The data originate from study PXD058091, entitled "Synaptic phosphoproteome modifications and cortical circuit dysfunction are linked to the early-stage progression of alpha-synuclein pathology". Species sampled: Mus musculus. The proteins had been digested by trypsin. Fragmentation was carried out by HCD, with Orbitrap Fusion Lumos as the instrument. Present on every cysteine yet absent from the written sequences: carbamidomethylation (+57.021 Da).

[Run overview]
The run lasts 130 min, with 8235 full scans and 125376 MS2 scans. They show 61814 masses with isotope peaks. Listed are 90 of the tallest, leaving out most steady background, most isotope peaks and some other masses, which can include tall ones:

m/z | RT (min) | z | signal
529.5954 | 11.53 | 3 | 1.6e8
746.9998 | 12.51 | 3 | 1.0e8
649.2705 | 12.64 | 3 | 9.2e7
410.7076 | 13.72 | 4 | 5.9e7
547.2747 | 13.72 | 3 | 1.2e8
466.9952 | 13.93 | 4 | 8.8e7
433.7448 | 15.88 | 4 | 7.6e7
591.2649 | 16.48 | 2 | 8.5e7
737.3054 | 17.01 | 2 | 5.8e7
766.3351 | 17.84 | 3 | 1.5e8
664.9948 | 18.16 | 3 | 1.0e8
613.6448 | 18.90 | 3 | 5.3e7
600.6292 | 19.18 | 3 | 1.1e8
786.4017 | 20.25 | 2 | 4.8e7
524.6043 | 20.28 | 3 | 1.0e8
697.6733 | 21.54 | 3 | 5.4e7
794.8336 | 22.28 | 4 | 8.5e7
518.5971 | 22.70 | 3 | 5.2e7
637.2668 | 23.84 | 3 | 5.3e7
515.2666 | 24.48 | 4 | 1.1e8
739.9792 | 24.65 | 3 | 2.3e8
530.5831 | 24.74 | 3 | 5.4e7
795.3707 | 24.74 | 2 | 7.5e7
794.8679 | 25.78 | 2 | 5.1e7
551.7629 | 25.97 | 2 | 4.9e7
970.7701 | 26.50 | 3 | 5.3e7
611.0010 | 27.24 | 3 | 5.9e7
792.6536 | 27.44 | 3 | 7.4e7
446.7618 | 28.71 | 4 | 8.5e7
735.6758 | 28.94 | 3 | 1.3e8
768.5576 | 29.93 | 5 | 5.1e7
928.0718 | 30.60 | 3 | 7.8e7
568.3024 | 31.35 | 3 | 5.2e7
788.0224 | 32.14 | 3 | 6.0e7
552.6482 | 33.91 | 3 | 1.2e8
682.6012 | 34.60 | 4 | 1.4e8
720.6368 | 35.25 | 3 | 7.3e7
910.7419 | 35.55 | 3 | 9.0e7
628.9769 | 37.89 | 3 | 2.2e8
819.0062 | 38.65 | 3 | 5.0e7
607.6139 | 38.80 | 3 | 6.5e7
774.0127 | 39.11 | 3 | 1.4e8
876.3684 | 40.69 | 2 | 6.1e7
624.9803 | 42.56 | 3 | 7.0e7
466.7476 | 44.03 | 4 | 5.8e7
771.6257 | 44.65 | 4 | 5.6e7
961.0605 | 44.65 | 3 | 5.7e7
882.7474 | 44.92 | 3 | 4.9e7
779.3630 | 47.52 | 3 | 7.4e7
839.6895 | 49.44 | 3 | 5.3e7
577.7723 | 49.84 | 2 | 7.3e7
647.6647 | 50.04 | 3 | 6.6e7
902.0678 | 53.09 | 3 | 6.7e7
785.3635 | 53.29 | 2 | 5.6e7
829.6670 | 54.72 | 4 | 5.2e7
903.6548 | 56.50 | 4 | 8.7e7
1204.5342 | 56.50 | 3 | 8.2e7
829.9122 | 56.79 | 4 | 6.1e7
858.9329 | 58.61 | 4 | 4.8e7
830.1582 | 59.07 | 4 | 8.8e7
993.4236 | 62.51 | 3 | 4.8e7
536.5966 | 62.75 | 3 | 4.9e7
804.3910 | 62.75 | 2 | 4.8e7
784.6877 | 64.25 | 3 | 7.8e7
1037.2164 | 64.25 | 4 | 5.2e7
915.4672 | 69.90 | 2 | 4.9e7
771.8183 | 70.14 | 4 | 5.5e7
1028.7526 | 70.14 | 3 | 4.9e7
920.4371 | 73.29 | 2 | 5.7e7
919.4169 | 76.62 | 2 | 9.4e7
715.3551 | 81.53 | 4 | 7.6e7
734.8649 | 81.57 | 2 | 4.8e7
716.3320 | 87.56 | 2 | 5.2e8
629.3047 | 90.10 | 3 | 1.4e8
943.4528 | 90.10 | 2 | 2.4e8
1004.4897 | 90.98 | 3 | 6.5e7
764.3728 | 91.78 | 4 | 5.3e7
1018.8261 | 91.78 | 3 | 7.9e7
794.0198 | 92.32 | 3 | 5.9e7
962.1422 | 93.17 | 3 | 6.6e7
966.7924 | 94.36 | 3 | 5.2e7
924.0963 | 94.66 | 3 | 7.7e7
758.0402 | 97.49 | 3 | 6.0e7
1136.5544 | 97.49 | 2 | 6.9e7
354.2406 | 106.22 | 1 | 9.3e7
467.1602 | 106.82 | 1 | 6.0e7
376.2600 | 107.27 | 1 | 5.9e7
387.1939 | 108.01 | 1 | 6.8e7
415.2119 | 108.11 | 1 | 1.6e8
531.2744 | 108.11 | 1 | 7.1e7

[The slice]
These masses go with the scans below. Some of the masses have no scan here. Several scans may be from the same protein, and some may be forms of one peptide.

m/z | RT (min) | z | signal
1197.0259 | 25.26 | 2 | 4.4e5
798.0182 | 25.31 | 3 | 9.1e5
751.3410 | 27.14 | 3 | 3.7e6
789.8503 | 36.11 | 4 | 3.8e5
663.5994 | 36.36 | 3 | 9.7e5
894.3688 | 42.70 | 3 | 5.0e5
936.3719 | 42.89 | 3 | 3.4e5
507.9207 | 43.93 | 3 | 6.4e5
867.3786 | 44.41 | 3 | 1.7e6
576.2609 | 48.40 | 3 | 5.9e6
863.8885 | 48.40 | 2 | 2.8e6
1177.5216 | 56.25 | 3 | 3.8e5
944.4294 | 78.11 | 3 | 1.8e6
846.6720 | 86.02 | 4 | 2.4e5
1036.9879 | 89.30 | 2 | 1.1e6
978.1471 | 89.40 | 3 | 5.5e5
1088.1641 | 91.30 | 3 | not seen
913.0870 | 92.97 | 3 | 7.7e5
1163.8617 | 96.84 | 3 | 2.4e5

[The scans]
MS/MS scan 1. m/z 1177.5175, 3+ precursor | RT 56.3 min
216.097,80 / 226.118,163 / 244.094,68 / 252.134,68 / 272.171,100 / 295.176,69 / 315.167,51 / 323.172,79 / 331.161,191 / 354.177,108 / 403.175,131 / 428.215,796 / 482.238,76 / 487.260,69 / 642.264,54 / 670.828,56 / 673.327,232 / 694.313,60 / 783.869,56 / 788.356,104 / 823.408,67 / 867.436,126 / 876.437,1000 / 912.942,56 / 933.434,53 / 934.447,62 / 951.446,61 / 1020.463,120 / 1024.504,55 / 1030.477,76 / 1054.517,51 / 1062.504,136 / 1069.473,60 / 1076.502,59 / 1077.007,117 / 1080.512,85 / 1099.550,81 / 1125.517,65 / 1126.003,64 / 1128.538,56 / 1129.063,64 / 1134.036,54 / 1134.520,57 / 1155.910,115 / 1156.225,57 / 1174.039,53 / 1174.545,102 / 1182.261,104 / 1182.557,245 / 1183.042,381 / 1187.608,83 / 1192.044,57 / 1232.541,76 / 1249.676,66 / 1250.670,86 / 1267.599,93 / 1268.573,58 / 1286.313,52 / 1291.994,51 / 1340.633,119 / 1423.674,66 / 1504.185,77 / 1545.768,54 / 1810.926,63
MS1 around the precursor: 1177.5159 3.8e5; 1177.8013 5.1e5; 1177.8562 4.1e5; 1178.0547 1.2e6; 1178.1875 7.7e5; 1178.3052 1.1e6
Candidate sequences:
1. RMDEQRVDLAGS(ph)PEQEASGLPDPQQQCPPGAS (fairly high)
From: G-protein-signaling modulator 1 (Gpsm1, Q6IR34)
Matched peaks: 216.097 (y3-H2O) | 226.118 (internal-PGA) | 252.134 (internal-PPG) | 323.172 (internal-PPGA) | 331.161 (y4) | 354.177 (internal-PQQ) | 403.175 (b3) | 428.215 (y5) | 482.238 (internal-PQQQ) | 642.264 (b5-H2O) | 670.828 (b12-H3PO4²⁺) | 694.313 (internal-PDPQQQ) | 783.869 (b14-H3PO4²⁺) | 1030.477 (b8) | 1069.473 (y10) | 1076.502 (b20-H3PO4²⁺) | 1077.007 (b20-H3PO4²⁺ 13C) | 1125.517 (b20²⁺) | 1174.039 (b21²⁺) | 1174.545 (b21²⁺ 13C) | 1182.557 (b22-H3PO4²⁺) | 1340.633 (b12-H3PO4)

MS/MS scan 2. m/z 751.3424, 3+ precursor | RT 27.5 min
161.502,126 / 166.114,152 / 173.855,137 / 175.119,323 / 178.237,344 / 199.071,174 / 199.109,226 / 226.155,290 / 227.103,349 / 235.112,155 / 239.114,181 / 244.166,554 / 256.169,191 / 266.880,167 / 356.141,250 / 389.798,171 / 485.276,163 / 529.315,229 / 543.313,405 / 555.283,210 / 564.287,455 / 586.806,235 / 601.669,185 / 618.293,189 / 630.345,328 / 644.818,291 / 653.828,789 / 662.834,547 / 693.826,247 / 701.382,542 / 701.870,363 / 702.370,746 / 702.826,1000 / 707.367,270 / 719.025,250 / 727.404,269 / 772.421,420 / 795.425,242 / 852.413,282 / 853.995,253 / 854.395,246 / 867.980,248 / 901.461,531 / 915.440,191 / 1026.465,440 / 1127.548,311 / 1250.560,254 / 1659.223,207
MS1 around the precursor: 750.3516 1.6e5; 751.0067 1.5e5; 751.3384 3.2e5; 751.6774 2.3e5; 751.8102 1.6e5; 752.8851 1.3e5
Candidate sequences:
1. S(ph)SPKEEVASEPEEAASPTTPK with an M+1 precursor (low)
2. SS(ph)PKEEVASEPEEAASPTTPK with an M+1 precursor (very low)
3. SSPKEEVAS(ph)EPEEAASPTTPK with an M+1 precursor (very low)
The doubt is over which residue is modified.
From: Nucleolar protein 56 (Nop56, Q9D6Z1)
Matched peaks (first sequence): 226.155 (y2-H2O) | 244.166 (y2) | 543.313 (y5) | 564.287 (y11²⁺) | 630.345 (y6) | 701.382 (y7) | 772.421 (y8) | 854.395 (b17-H3PO4²⁺) | 901.461 (y9) | 1026.465 (b10-H3PO4) | 1127.548 (y11)

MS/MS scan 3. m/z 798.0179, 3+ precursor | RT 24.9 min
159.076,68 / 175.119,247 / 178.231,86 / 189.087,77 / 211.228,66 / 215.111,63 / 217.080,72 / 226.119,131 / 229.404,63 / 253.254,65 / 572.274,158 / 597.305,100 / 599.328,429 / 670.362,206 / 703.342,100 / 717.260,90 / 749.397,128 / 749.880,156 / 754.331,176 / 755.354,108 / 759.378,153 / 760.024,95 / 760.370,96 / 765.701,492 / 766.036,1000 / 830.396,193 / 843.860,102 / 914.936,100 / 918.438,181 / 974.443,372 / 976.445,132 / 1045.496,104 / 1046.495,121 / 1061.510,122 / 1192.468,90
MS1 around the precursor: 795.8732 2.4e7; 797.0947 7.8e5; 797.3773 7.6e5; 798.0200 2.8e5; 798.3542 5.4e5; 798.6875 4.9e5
Candidate sequences:
1. STAGS(ph)PPAAAGSGTGPAGSCAPAAGAGR (medium)
2. STAGSPPAAAGS(ph)GTGPAGSCAPAAGAGR (very low)
The doubt is over which residue is modified.
From: Glucocorticoid-induced transcript 1 protein (Glcci1, Q8K3I9), if the peptide is right
Matched peaks (first sequence): 175.119 (y1) | 189.087 (b2) | 215.111 (y2-NH3) | 226.119 (internal-GPA) | 599.328 (y7) | 670.362 (y8) | 830.396 (y9) | 974.443 (y11) | 1045.496 (y12) | 1046.495 (y12 13C)

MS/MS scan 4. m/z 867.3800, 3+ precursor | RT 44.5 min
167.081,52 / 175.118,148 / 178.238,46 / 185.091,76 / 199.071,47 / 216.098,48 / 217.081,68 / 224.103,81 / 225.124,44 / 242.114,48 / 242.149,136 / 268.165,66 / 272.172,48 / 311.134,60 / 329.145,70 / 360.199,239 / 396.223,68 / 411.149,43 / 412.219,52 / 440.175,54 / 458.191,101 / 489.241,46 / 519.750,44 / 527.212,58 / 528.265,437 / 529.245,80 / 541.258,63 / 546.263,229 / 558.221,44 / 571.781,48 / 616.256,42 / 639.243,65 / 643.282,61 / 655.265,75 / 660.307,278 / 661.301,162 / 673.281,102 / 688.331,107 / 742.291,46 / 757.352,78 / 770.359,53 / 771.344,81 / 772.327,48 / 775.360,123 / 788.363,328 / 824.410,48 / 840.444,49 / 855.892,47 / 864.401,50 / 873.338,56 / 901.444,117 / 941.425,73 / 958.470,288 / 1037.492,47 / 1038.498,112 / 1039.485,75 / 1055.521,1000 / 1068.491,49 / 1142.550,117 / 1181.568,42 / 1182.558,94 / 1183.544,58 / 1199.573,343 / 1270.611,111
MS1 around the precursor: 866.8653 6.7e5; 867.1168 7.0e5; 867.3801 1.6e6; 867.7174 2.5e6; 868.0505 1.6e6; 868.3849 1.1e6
Candidate sequences:
1. LQS(ph)TEFSPSGSEAGSPGLQNGEGQR (low)
2. LQST(ph)EFSPSGSEAGSPGLQNGEGQR (very low)
3. LQSTEFS(ph)PSGSEAGSPGLQNGEGQR (very low)
The doubt is over which residue is modified.
From: Dematin (Dmtn, Q9WV69)
Matched peaks (first sequence): 167.081 (internal-SP-H2O) | 175.118 (y1) | 185.091 (internal-SP) | 199.071 (internal-SE-H2O) | 216.098 (internal-AGS) | 217.081 (internal-SE) | 224.103 (internal-PSG-H2O) | 225.124 (b2-NH3) | 242.114 (internal-PSG) | 242.149 (b2) | 268.165 (internal-PGL) | 329.145 (internal-SPSG) | 360.199 (y3) | 396.223 (internal-PGLQ) | 412.219 (b4-H3PO4) | 458.191 (internal-PSGSE) | 489.241 (y4) | 519.750 (y10-NH3²⁺) | 528.265 (y10²⁺) | 541.258 (b5-H3PO4) | 546.263 (y5) | 571.781 (y11²⁺) | 639.243 (b5) | 643.282 (y6-NH3) | 660.307 (y6) | 688.331 (b6-H3PO4) | 770.359 (y7-H2O) | 771.344 (y7-NH3) | 775.360 (b7-H3PO4) | 788.363 (y7) | 855.892 (y18-NH3²⁺) | 864.401 (y18²⁺) | 873.338 (b7) | 901.444 (y8) | 958.470 (y9) | 1038.498 (y10-NH3) | 1055.521 (y10) | 1142.550 (y11) | 1181.568 (y12-H2O) | 1182.558 (y12-NH3) | 1199.573 (y12) | 1270.611 (y13)

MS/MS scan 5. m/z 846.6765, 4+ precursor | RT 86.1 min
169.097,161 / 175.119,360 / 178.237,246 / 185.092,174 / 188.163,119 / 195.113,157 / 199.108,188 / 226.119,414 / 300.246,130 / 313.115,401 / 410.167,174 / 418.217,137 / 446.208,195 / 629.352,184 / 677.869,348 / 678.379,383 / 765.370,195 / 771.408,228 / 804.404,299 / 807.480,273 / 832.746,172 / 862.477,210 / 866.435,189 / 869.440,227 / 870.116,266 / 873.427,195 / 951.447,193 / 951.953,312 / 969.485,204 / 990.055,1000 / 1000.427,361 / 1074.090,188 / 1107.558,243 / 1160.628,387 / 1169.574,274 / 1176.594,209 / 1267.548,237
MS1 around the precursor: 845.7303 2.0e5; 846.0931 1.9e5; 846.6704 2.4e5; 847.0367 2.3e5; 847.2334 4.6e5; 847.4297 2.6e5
Candidate sequences:
1. APPSPHIAPS(ph)PWGPSSPTGQPPPGAQSSVVIFR (low)
2. APPSPHIAPSPWGPSS(ph)PTGQPPPGAQSSVVIFR (very low)
3. APPS(ph)PHIAPSPWGPSSPTGQPPPGAQSSVVIFR (very low)
4. APPSPHIAPSPWGPS(ph)SPTGQPPPGAQSSVVIFR (very low)
The doubt is over which residue is modified.
From: PH and SEC7 domain-containing protein 1 (Psd, Q5DTT2)
Matched peaks (first sequence): 169.097 (b2) | 175.119 (y1) | 226.119 (internal-PGA) | 629.352 (y12²⁺) | 677.869 (y13²⁺) | 771.408 (b8) | 807.480 (y7) | 951.447 (b19²⁺) | 951.953 (b19²⁺ 13C) | 1160.628 (y11)

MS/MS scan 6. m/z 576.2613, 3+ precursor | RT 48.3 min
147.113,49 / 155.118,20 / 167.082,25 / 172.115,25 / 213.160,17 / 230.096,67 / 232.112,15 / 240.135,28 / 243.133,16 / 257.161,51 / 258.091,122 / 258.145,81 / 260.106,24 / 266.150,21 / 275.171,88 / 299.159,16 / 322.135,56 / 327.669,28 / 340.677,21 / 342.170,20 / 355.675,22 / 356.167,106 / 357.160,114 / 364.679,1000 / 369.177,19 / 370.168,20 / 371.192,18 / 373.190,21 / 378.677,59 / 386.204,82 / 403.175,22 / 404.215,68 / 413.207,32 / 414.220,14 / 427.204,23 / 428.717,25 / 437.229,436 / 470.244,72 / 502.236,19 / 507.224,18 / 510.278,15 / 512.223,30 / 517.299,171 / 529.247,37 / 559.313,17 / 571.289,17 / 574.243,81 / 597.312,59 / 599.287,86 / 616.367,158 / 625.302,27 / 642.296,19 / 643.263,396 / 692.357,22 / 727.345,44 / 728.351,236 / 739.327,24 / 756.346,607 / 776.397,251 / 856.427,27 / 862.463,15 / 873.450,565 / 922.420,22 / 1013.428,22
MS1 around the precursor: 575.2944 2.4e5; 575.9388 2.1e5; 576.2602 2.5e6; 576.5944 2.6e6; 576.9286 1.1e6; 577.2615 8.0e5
Candidate sequences:
1. MDRGNS(ph)LPCVLEQK (high)
From: Dematin (Dmtn, Q9WV69)
Matched peaks: 147.113 (y1) | 213.160 (internal-VL) | 230.096 (internal-PC-CO) | 232.112 (internal-CV-CO) | 243.133 (internal-LE) | 257.161 (y2-H2O) | 258.091 (internal-PC) | 258.145 (y2-NH3) | 260.106 (internal-CV) | 275.171 (y2) | 322.135 (b6-H3PO4²⁺) | 357.160 (internal-PCV) | 371.192 (internal-LEQ) | 373.190 (internal-CVL) | 378.677 (b7-H3PO4²⁺) | 386.204 (y3-H2O) | 403.175 (b3) | 404.215 (y3) | 427.204 (b8-H3PO4²⁺) | 428.717 (y7-NH3²⁺) | 437.229 (y7²⁺) | 470.244 (internal-LPCV) | 502.236 (internal-CVLE) | 507.224 (b9-H3PO4²⁺) | 517.299 (y4) | 574.243 (b5) | 599.287 (internal-PCVLE) | 616.367 (y5) | 643.263 (b6-H3PO4) | 727.345 (internal-PCVLEQ) | 756.346 (b7-H3PO4) | 776.397 (y6) | 856.427 (y7-NH3) | 873.450 (y7) | 1013.428 (b9-H3PO4)

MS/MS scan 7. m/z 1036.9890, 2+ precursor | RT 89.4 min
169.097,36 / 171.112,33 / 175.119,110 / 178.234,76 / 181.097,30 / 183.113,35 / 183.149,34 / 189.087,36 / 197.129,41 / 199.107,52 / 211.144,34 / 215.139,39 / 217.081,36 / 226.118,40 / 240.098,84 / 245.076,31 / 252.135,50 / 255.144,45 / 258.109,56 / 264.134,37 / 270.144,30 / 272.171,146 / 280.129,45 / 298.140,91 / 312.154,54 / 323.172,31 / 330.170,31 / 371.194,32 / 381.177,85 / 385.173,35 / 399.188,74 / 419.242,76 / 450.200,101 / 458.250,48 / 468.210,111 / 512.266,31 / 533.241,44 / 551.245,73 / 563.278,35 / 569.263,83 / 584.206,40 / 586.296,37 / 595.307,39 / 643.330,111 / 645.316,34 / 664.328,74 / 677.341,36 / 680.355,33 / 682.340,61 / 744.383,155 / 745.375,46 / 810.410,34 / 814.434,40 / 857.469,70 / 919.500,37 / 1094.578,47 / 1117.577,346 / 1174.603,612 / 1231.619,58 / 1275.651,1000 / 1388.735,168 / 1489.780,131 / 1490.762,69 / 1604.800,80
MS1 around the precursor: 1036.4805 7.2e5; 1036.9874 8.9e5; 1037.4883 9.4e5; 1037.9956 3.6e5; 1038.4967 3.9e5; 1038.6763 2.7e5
Candidate sequences:
1. TSS(ph)LDTITGPYLTGQWPR (fairly high)
2. TS(ph)SLDTITGPYLTGQWPR (very low)
The doubt is over which residue is modified.
From: Glucocorticoid-induced transcript 1 protein (Glcci1, Q8K3I9)
Matched peaks (first sequence): 175.119 (y1) | 189.087 (b2) | 197.129 (internal-TI-H2O) | 215.139 (internal-TI) | 217.081 (internal-DT) | 255.144 (y2-NH3) | 258.109 (b3-H3PO4) | 272.171 (y2) | 371.194 (b4-H3PO4) | 458.250 (y3) | 584.206 (b5) | 643.330 (y5) | 744.383 (y6) | 857.469 (y7) | 1117.577 (y9) | 1174.603 (y10) | 1231.619 (b12-H3PO4) | 1275.651 (y11) | 1388.735 (y12) | 1489.780 (y13) | 1604.800 (y14)

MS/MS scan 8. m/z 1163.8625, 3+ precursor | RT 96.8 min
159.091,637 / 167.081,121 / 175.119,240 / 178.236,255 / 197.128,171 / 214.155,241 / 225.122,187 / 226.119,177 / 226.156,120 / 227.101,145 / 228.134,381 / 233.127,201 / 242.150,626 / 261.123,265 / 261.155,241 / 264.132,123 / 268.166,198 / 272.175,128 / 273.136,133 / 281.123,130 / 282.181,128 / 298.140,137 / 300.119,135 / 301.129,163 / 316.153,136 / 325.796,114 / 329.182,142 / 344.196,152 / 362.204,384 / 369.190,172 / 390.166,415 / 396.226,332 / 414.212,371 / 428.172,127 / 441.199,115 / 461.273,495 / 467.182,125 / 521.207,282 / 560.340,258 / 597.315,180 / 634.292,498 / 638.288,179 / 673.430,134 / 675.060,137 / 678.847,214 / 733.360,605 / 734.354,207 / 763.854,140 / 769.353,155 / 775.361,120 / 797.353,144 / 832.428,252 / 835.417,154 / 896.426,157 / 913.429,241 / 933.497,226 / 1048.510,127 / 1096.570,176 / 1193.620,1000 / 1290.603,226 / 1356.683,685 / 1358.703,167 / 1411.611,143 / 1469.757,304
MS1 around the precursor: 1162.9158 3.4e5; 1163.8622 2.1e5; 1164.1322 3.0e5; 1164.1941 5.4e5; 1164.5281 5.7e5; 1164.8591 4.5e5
Candidate sequences:
1. LQSTEFS(ph)PSGSEAGS(ph)PGLQIYPYEMLVVTNK (low)
2. LQSTEFS(ph)PS(ph)GSEAGSPGLQIYPYEMLVVTNK (very low)
3. LQSTEFS(ph)PSGS(ph)EAGSPGLQIYPYEMLVVTNK (very low)
4. LQST(ph)EFSPSGSEAGS(ph)PGLQIYPYEMLVVTNK (very low)
The doubt is over which residue is modified.
From: a variant or close relative of Dematin (Dmtn, Q9WV69), if the peptide is right
Matched peaks (first sequence): 214.155 (a2) | 225.122 (b2-NH3) | 242.150 (b2) | 261.155 (y2) | 268.166 (internal-PGL) | 329.182 (b3) | 344.196 (y3-H2O) | 362.204 (y3) | 390.166 (internal-PYE) | 396.226 (internal-PGLQ) | 461.273 (y4) | 521.207 (internal-PYEM) | 560.340 (y5) | 597.315 (y10²⁺) | 634.292 (internal-PYEML) | 673.430 (y6) | 678.847 (y11²⁺) | 733.360 (internal-PYEMLV) | 775.361 (b7-H3PO4) | 933.497 (y8) | 1096.570 (y9) | 1193.620 (y10) | 1356.683 (y11) | 1469.757 (y12)

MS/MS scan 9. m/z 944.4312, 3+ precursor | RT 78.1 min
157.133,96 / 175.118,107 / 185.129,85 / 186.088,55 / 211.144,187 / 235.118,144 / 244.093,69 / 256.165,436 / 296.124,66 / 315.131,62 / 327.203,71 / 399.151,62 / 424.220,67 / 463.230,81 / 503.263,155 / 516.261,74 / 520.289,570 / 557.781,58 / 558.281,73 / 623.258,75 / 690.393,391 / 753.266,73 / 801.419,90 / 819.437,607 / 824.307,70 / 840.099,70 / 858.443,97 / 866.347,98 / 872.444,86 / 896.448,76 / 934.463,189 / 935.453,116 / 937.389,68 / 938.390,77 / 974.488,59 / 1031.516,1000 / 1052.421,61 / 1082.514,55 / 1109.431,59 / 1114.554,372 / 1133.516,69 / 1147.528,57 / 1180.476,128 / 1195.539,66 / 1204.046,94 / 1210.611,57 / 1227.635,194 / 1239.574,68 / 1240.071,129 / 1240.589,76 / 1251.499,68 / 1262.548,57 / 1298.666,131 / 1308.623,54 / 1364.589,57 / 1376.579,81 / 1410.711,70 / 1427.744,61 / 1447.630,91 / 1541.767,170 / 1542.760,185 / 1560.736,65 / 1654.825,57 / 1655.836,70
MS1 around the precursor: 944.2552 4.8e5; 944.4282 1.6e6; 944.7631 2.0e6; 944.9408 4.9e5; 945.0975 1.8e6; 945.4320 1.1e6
Candidate sequences:
1. AALANEDCPHIDQALT(ph)PDEGLPFTR (high)
From: Isoform 2 of Voltage-gated potassium channel KCNC1 (Kcnc1, P15388-3)
Matched peaks: 157.133 (internal-AL-CO) | 175.118 (y1) | 185.129 (internal-AL) | 186.088 (internal-AN) | 211.144 (internal-LP) | 235.118 (internal-PH) | 244.093 (internal-NE) | 256.165 (b3) | 315.131 (internal-ANE) | 327.203 (b4) | 399.151 (internal-PDEG) | 424.220 (b5-NH3) | 463.230 (internal-PHID) | 503.263 (y4-NH3) | 516.261 (y9²⁺) | 520.289 (y4) | 557.781 (y10-H3PO4²⁺) | 558.281 (y10-H3PO4²⁺ 13C) | 690.393 (y6) | 801.419 (y7-H2O) | 819.437 (y7) | 896.448 (y16-H3PO4²⁺) | 934.463 (y8) | 1031.516 (y9) | 1082.514 (y19-H3PO4²⁺) | 1114.554 (y10-H3PO4) | 1204.046 (y21-H3PO4²⁺) | 1227.635 (y11-H3PO4) | 1239.574 (y22-H3PO4²⁺) | 1240.071 (y22-H3PO4²⁺ 13C) | 1298.666 (y12-H3PO4) | 1541.767 (y14-H3PO4) | 1542.760 (y14-H3PO4 13C)

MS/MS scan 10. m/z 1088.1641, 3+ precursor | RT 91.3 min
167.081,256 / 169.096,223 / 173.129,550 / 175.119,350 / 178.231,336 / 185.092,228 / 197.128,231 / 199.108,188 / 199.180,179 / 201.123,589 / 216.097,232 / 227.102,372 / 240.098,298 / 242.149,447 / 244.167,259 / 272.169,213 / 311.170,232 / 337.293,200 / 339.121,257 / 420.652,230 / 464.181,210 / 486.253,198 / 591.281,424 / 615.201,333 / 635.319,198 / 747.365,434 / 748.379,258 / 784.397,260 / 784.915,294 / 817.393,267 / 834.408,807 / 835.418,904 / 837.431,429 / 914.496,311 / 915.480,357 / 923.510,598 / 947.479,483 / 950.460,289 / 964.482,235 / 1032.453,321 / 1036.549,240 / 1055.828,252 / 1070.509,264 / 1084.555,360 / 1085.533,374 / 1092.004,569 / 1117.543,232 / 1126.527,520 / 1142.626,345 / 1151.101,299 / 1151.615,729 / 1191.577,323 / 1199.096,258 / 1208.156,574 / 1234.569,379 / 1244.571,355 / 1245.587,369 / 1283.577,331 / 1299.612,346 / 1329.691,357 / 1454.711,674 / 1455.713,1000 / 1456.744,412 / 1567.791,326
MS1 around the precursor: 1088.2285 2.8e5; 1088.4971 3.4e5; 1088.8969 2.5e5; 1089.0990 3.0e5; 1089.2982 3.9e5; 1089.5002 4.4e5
Candidate sequences:
1. SLLQS(ph)EQQPSWTDDLPLCHLSGVGSASNR (low)
2. SLLQSEQQPS(ph)WTDDLPLCHLSGVGSASNR (very low)
3. SLLQSEQQPSWT(ph)DDLPLCHLSGVGSASNR (very low)
The doubt is over which residue is modified.
From: TGF-beta-activated kinase 1 and MAP3K7-binding protein 1 (Tab1, Q8CF89)
Matched peaks (first sequence): 173.129 (a2) | 175.119 (y1) | 201.123 (b2) | 216.097 (internal-GSA) | 591.281 (y6) | 747.365 (y8) | 784.397 (y15²⁺) | 817.393 (y9-NH3) | 834.408 (y9) | 947.479 (y10) | 1084.555 (y11) | 1126.527 (y21-NH3²⁺) | 1244.571 (y12) | 1454.711 (y14) | 1455.713 (y14 13C) | 1567.791 (y15)

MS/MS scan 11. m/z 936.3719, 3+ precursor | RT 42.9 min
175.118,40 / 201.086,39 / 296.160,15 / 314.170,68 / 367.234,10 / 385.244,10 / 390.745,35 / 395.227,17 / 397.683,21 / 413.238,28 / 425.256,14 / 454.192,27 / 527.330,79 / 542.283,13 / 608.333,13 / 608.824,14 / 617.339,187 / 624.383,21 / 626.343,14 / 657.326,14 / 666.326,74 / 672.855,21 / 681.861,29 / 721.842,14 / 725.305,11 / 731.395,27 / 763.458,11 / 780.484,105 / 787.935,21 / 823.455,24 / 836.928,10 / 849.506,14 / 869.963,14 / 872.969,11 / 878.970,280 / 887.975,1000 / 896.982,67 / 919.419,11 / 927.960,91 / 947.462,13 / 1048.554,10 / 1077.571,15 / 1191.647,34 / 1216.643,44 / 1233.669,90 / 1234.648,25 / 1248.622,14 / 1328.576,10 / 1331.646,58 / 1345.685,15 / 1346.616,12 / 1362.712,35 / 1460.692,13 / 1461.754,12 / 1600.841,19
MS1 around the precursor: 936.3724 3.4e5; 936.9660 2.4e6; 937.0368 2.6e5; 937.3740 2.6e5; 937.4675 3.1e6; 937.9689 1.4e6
Candidate sequences:
1. (ac)-MDRNPS(ph)PPPPTCGSEDEEDLGGGDR (low)
From: Protein SAAL1 (Saal1, Q9D2C2), if the peptide is right
Matched peaks: 175.118 (y1) | 725.305 (b6-H3PO4) | 919.419 (b8-H3PO4)

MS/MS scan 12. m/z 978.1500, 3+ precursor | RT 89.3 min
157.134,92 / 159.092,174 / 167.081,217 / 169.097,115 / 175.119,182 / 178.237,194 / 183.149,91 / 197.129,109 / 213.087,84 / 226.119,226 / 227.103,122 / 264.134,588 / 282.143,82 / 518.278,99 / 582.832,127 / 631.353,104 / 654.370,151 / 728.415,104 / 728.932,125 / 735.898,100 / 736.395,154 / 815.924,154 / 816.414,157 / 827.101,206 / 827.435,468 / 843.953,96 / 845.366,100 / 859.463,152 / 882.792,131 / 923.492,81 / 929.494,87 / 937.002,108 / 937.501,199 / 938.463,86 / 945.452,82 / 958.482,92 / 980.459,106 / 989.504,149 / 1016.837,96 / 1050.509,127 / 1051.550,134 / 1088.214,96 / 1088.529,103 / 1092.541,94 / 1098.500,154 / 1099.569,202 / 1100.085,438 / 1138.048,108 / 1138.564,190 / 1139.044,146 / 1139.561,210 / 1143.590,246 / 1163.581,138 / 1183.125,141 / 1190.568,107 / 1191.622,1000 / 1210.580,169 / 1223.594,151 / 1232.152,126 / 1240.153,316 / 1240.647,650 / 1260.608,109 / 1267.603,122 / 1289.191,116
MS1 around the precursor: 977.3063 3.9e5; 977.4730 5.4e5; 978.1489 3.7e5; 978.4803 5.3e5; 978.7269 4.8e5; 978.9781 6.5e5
Candidate sequences:
1. STS(ph)PPPSPEVWAESRTLGIISQASTPR with an M+1 precursor (very low)
2. S(ph)TSPPPSPEVWAESRTLGIISQASTPR with an M+1 precursor (very low)
3. ST(ph)SPPPSPEVWAESRTLGIISQASTPR with an M+1 precursor (very low)
The doubt is over which residue is modified.
From: Dematin (Dmtn, Q9WV69), if the peptide is right
Matched peaks (first sequence): 159.092 (W immonium) | 175.119 (y1) | 264.134 (internal-PPS-H2O) | 282.143 (internal-PPS) | 843.953 (y16²⁺) | 859.463 (y8) | 937.002 (y17²⁺) | 937.501 (y17²⁺ 13C) | 980.459 (b18²⁺) | 1099.569 (y20²⁺) | 1183.125 (y22-NH3²⁺) | 1191.622 (y22²⁺) | 1240.153 (y23²⁺) | 1240.647 (y23²⁺ 13C)

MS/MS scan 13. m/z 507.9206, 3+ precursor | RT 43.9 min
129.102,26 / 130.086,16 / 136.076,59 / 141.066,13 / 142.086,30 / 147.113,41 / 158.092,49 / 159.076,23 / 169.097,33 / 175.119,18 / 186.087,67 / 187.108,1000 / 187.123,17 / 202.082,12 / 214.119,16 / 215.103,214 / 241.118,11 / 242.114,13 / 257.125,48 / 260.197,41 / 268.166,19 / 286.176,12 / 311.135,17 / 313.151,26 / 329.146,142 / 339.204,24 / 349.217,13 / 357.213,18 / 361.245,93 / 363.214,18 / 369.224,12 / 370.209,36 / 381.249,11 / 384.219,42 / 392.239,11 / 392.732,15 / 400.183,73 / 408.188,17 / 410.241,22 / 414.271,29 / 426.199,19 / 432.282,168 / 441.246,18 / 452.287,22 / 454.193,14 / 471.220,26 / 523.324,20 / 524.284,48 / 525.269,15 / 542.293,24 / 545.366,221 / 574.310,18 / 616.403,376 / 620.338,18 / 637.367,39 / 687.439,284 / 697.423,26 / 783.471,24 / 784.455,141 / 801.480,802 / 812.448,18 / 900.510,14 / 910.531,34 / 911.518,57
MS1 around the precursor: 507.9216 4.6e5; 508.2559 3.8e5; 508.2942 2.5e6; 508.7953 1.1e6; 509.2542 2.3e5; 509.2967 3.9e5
Candidate sequences: no reliable match

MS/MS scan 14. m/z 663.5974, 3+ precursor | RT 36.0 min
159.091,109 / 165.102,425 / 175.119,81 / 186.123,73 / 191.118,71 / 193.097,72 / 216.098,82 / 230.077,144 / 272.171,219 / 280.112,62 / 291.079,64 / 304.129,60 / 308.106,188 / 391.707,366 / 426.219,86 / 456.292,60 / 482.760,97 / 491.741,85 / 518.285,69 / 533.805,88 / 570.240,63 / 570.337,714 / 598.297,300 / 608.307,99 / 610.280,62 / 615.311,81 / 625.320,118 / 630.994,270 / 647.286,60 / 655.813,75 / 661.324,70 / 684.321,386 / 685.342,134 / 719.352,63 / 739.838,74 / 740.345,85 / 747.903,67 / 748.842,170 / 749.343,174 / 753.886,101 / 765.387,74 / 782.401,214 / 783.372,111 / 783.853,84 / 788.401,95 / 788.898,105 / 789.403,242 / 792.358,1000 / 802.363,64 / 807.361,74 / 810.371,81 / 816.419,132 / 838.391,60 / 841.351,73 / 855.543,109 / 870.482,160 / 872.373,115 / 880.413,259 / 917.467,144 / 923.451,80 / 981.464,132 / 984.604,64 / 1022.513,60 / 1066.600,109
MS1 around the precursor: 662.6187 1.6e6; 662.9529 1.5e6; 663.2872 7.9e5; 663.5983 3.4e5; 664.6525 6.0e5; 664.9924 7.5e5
Candidate sequences:
1. FCSEGDCAIS(ph)PPRCPR (high)
From: PH and SEC7 domain-containing protein 1 (Psd, Q5DTT2)
Matched peaks: 175.119 (y1) | 272.171 (y2) | 280.112 (a2) | 308.106 (b2) | 391.707 (y6²⁺) | 426.219 (y7-H3PO4²⁺) | 482.760 (y8-H3PO4²⁺) | 518.285 (y9-H3PO4²⁺) | 598.297 (y10-H3PO4²⁺) | 647.286 (y10²⁺) | 655.813 (y11-H3PO4²⁺) | 684.321 (y12-H3PO4²⁺) | 748.842 (y13-H3PO4²⁺) | 749.343 (y13-H3PO4²⁺ 13C) | 765.387 (y6-NH3) | 782.401 (y6) | 792.358 (y14-H3PO4²⁺) | 841.351 (y14²⁺) | 872.373 (y15-H3PO4²⁺)

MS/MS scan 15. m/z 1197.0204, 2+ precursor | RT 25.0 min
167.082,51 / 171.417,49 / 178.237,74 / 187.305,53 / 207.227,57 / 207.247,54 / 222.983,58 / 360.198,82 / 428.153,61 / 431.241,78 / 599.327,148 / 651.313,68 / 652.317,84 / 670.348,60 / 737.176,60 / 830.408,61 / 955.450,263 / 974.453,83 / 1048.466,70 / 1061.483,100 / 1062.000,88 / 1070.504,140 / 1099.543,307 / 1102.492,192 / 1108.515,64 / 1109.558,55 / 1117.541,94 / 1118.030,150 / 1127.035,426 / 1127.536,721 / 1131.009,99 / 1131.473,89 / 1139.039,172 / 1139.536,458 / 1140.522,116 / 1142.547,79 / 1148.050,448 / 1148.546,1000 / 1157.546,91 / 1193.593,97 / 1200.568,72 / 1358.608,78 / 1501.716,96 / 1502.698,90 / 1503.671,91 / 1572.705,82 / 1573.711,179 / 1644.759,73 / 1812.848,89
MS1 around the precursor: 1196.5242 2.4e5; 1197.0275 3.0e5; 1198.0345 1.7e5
Candidate sequences:
1. STAGS(ph)PPAAAGSGTGPAGSCAPAAGAGR with an M+1 precursor (low)
2. S(ph)TAGSPPAAAGSGTGPAGSCAPAAGAGR with an M+1 precursor (very low)
3. STAGSPPAAAGSGT(ph)GPAGSCAPAAGAGR with an M+1 precursor (very low)
The doubt is over which residue is modified.
From: Glucocorticoid-induced transcript 1 protein (Glcci1, Q8K3I9)
Matched peaks (first sequence): 360.198 (y4) | 431.241 (y5) | 599.327 (y7) | 651.313 (b8-H3PO4) | 652.317 (b8-H3PO4 13C) | 830.408 (y9) | 974.453 (y11) | 1102.492 (y26²⁺) | 1142.547 (y13) | 1501.716 (y18) | 1572.705 (y19) | 1573.711 (y19 13C)

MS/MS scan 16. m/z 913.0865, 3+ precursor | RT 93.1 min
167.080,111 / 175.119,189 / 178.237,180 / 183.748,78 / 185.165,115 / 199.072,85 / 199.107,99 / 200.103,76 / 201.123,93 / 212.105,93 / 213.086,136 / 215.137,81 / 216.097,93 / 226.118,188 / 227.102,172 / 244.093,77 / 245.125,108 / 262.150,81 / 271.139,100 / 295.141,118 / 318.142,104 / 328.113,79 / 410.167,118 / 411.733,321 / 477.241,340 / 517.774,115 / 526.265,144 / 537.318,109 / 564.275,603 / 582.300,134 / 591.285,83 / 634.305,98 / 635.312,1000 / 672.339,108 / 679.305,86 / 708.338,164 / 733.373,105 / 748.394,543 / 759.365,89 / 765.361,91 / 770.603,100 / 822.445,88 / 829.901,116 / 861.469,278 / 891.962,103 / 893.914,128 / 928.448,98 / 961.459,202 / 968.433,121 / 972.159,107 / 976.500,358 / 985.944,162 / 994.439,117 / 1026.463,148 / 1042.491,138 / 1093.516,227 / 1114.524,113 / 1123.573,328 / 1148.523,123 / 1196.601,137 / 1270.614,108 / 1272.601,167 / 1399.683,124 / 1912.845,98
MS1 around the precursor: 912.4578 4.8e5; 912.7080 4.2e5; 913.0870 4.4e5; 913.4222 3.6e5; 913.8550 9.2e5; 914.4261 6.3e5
Candidate sequences:
1. AAQSSVTAS(ph)PQTEEFFDLIASSQSR (low)
2. AAQS(ph)SVTASPQTEEFFDLIASSQSR (very low)
3. AAQSS(ph)VTASPQTEEFFDLIASSQSR (very low)
4. AAQSSVT(ph)ASPQTEEFFDLIASSQSR (very low)
The doubt is over which residue is modified.
From: G-protein-signaling modulator 1 (Gpsm1, Q6IR34)
Matched peaks (first sequence): 175.119 (y1) | 200.103 (internal-AQ) | 201.123 (internal-VT) | 216.097 (internal-QS) | 226.118 (internal-PQ) | 245.125 (y2-NH3) | 262.150 (y2) | 271.139 (b3) | 295.141 (internal-FF) | 410.167 (internal-FFD) | 477.241 (y4) | 526.265 (b6-H2O) | 564.275 (y5) | 635.312 (y6) | 748.394 (y7) | 976.500 (y9) | 1123.573 (y10) | 1399.683 (y12)

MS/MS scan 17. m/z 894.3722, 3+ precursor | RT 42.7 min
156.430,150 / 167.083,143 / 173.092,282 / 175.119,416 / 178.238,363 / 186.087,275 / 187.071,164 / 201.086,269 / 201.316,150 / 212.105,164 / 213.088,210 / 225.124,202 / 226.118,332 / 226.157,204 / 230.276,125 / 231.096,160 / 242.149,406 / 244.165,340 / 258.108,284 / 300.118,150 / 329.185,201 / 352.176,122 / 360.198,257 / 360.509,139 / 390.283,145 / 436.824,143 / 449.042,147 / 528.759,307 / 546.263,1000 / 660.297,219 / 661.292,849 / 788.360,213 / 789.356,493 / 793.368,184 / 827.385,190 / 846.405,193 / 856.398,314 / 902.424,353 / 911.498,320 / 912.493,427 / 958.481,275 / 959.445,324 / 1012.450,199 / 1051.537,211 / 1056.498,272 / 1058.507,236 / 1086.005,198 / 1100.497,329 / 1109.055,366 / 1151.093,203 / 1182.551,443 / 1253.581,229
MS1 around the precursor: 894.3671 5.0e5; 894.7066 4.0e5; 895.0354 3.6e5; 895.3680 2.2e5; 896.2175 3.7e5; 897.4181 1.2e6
Candidate sequences:
1. LQSTEFSPS(ph)GS(ph)EAGSPGLQN(deam)GEGQR (fairly high)
From: Dematin (Dmtn, Q9WV69)
Matched peaks: 173.092 (internal-EA-CO) | 175.119 (y1) | 186.087 (internal-GQ) | 187.071 (internal-GE) | 201.086 (internal-EA) | 213.088 (internal-TE-H2O) | 225.124 (b2-NH3) | 231.096 (internal-TE) | 242.149 (b2) | 258.108 (internal-EAG) | 329.185 (b3) | 360.198 (y3) | 528.759 (y10²⁺) | 546.263 (y5) | 661.292 (y6) | 789.356 (y7) | 793.368 (b7) | 902.424 (y8) | 959.445 (y9) | 1056.498 (y10) | 1182.551 (y12-H2O) | 1253.581 (y13-H2O)

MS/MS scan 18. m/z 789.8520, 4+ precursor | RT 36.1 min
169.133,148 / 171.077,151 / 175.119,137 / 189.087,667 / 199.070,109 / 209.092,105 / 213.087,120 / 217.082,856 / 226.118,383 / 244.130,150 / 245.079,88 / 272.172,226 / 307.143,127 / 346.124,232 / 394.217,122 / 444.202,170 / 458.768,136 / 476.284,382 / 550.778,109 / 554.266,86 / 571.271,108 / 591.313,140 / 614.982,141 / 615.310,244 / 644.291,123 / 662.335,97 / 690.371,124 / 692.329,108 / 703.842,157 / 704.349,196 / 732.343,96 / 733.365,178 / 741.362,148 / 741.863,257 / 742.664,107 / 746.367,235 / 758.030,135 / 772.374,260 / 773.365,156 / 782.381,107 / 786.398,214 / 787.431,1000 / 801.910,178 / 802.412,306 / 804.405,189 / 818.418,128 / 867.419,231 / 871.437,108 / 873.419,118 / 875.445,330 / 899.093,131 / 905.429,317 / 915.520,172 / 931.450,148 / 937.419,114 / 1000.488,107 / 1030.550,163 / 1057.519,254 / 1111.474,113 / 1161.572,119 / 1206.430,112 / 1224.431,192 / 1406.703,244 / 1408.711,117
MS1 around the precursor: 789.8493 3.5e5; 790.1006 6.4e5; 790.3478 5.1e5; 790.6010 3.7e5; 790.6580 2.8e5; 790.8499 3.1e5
Candidate sequences:
1. SEEPDSDTKHSSSS(ph)PVSGTMDKPVDLSTR (low)
2. SEEPDS(ph)DTKHSSSSPVSGTMDKPVDLSTR (very low)
3. SEEPDSDTKHSS(ph)SSPVSGTMDKPVDLSTR (very low)
4. SEEPDSDTKHSSS(ph)SPVSGTMDKPVDLSTR (very low)
The doubt is over which residue is modified.
From: E3 SUMO-protein ligase RanBP2 (Ranbp2, Q9ERU9), if the peptide is right
Matched peaks (first sequence): 175.119 (y1) | 189.087 (a2) | 199.070 (b2-H2O) | 217.082 (b2) | 226.118 (internal-VSG-H2O) | 244.130 (internal-VSG) | 346.124 (b3) | 394.217 (y7²⁺) | 476.284 (y4) | 591.313 (y5) | 644.291 (internal-PDSDTK) | 690.371 (y6) | 703.842 (y13²⁺) | 704.349 (y13²⁺ 13C) | 787.431 (y7) | 801.910 (y15²⁺) | 802.412 (y15²⁺ 13C) | 915.520 (y8) | 1030.550 (y9) | 1161.572 (y10) | 1406.703 (y13)

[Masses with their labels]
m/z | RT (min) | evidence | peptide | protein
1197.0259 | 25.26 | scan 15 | STAGS(ph)PPAAAGSGTGPAGSCAPAAGAGR with an M+1 precursor (site uncertain) | Glcci1
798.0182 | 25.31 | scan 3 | STAGS(ph)PPAAAGSGTGPAGSCAPAAGAGR (uncertain) | Glcci1, if the peptide is right
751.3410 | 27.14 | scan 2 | S(ph)SPKEEVASEPEEAASPTTPK with an M+1 precursor (site uncertain) | Nop56
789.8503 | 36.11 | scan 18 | SEEPDSDTKHSSSS(ph)PVSGTMDKPVDLSTR (only a guess) | Ranbp2, if the peptide is right
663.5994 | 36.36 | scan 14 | FCSEGDCAIS(ph)PPRCPR | Psd
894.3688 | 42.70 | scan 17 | LQSTEFSPS(ph)GS(ph)EAGSPGLQN(deam)GEGQR | Dmtn
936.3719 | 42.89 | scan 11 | (ac)-MDRNPS(ph)PPPPTCGSEDEEDLGGGDR (uncertain) | Saal1, if the peptide is right
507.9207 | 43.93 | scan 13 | unknown | -
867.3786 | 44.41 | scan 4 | LQS(ph)TEFSPSGSEAGSPGLQNGEGQR (site uncertain) | Dmtn
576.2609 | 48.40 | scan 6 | MDRGNS(ph)LPCVLEQK | Dmtn
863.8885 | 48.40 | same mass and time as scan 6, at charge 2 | MDRGNS(ph)LPCVLEQK | Dmtn
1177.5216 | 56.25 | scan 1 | RMDEQRVDLAGS(ph)PEQEASGLPDPQQQCPPGAS | Gpsm1
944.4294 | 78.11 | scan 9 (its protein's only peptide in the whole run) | AALANEDCPHIDQALT(ph)PDEGLPFTR | Kcnc1 (rests on one peptide)
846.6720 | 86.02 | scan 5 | APPSPHIAPS(ph)PWGPSSPTGQPPPGAQSSVVIFR (site uncertain) | Psd
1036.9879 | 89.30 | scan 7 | TSS(ph)LDTITGPYLTGQWPR (site uncertain) | Glcci1
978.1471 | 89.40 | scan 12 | STS(ph)PPPSPEVWAESRTLGIISQASTPR with an M+1 precursor (only a guess) | Dmtn, if the peptide is right
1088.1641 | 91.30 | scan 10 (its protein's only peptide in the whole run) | SLLQS(ph)EQQPSWTDDLPLCHLSGVGSASNR (site uncertain) | Tab1 (rests on one peptide)
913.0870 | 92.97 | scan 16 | AAQSSVTAS(ph)PQTEEFFDLIASSQSR (site uncertain) | Gpsm1
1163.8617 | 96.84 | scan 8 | LQSTEFS(ph)PSGSEAGS(ph)PGLQIYPYEMLVVTNK (uncertain) | a variant or close relative of Dmtn, if the peptide is right

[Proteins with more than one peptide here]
- Scans 1 and 16: 2 peptides of G-protein-signaling modulator 1 (Gpsm1, Q6IR34). These scans cover residues 535-559 and 642-673 of its 673 residues.
- Scans 4, 6 and 17: 2 peptides of Dematin (Dmtn, Q9WV69). These scans cover residues 301-325 and 328-341 of its 405 residues. Scans 8 and 12 may belong here too.
- Scans 5 and 14: 2 peptides of PH and SEC7 domain-containing protein 1 (Psd, Q5DTT2). These scans cover residues 8-23 and 72-104 of its 1024 residues.
- Scans 7 and 15: 2 peptides of Glucocorticoid-induced transcript 1 protein (Glcci1, Q8K3I9). These scans cover residues 22-49 and 161-178 of its 537 residues. Scan 3 may belong here too.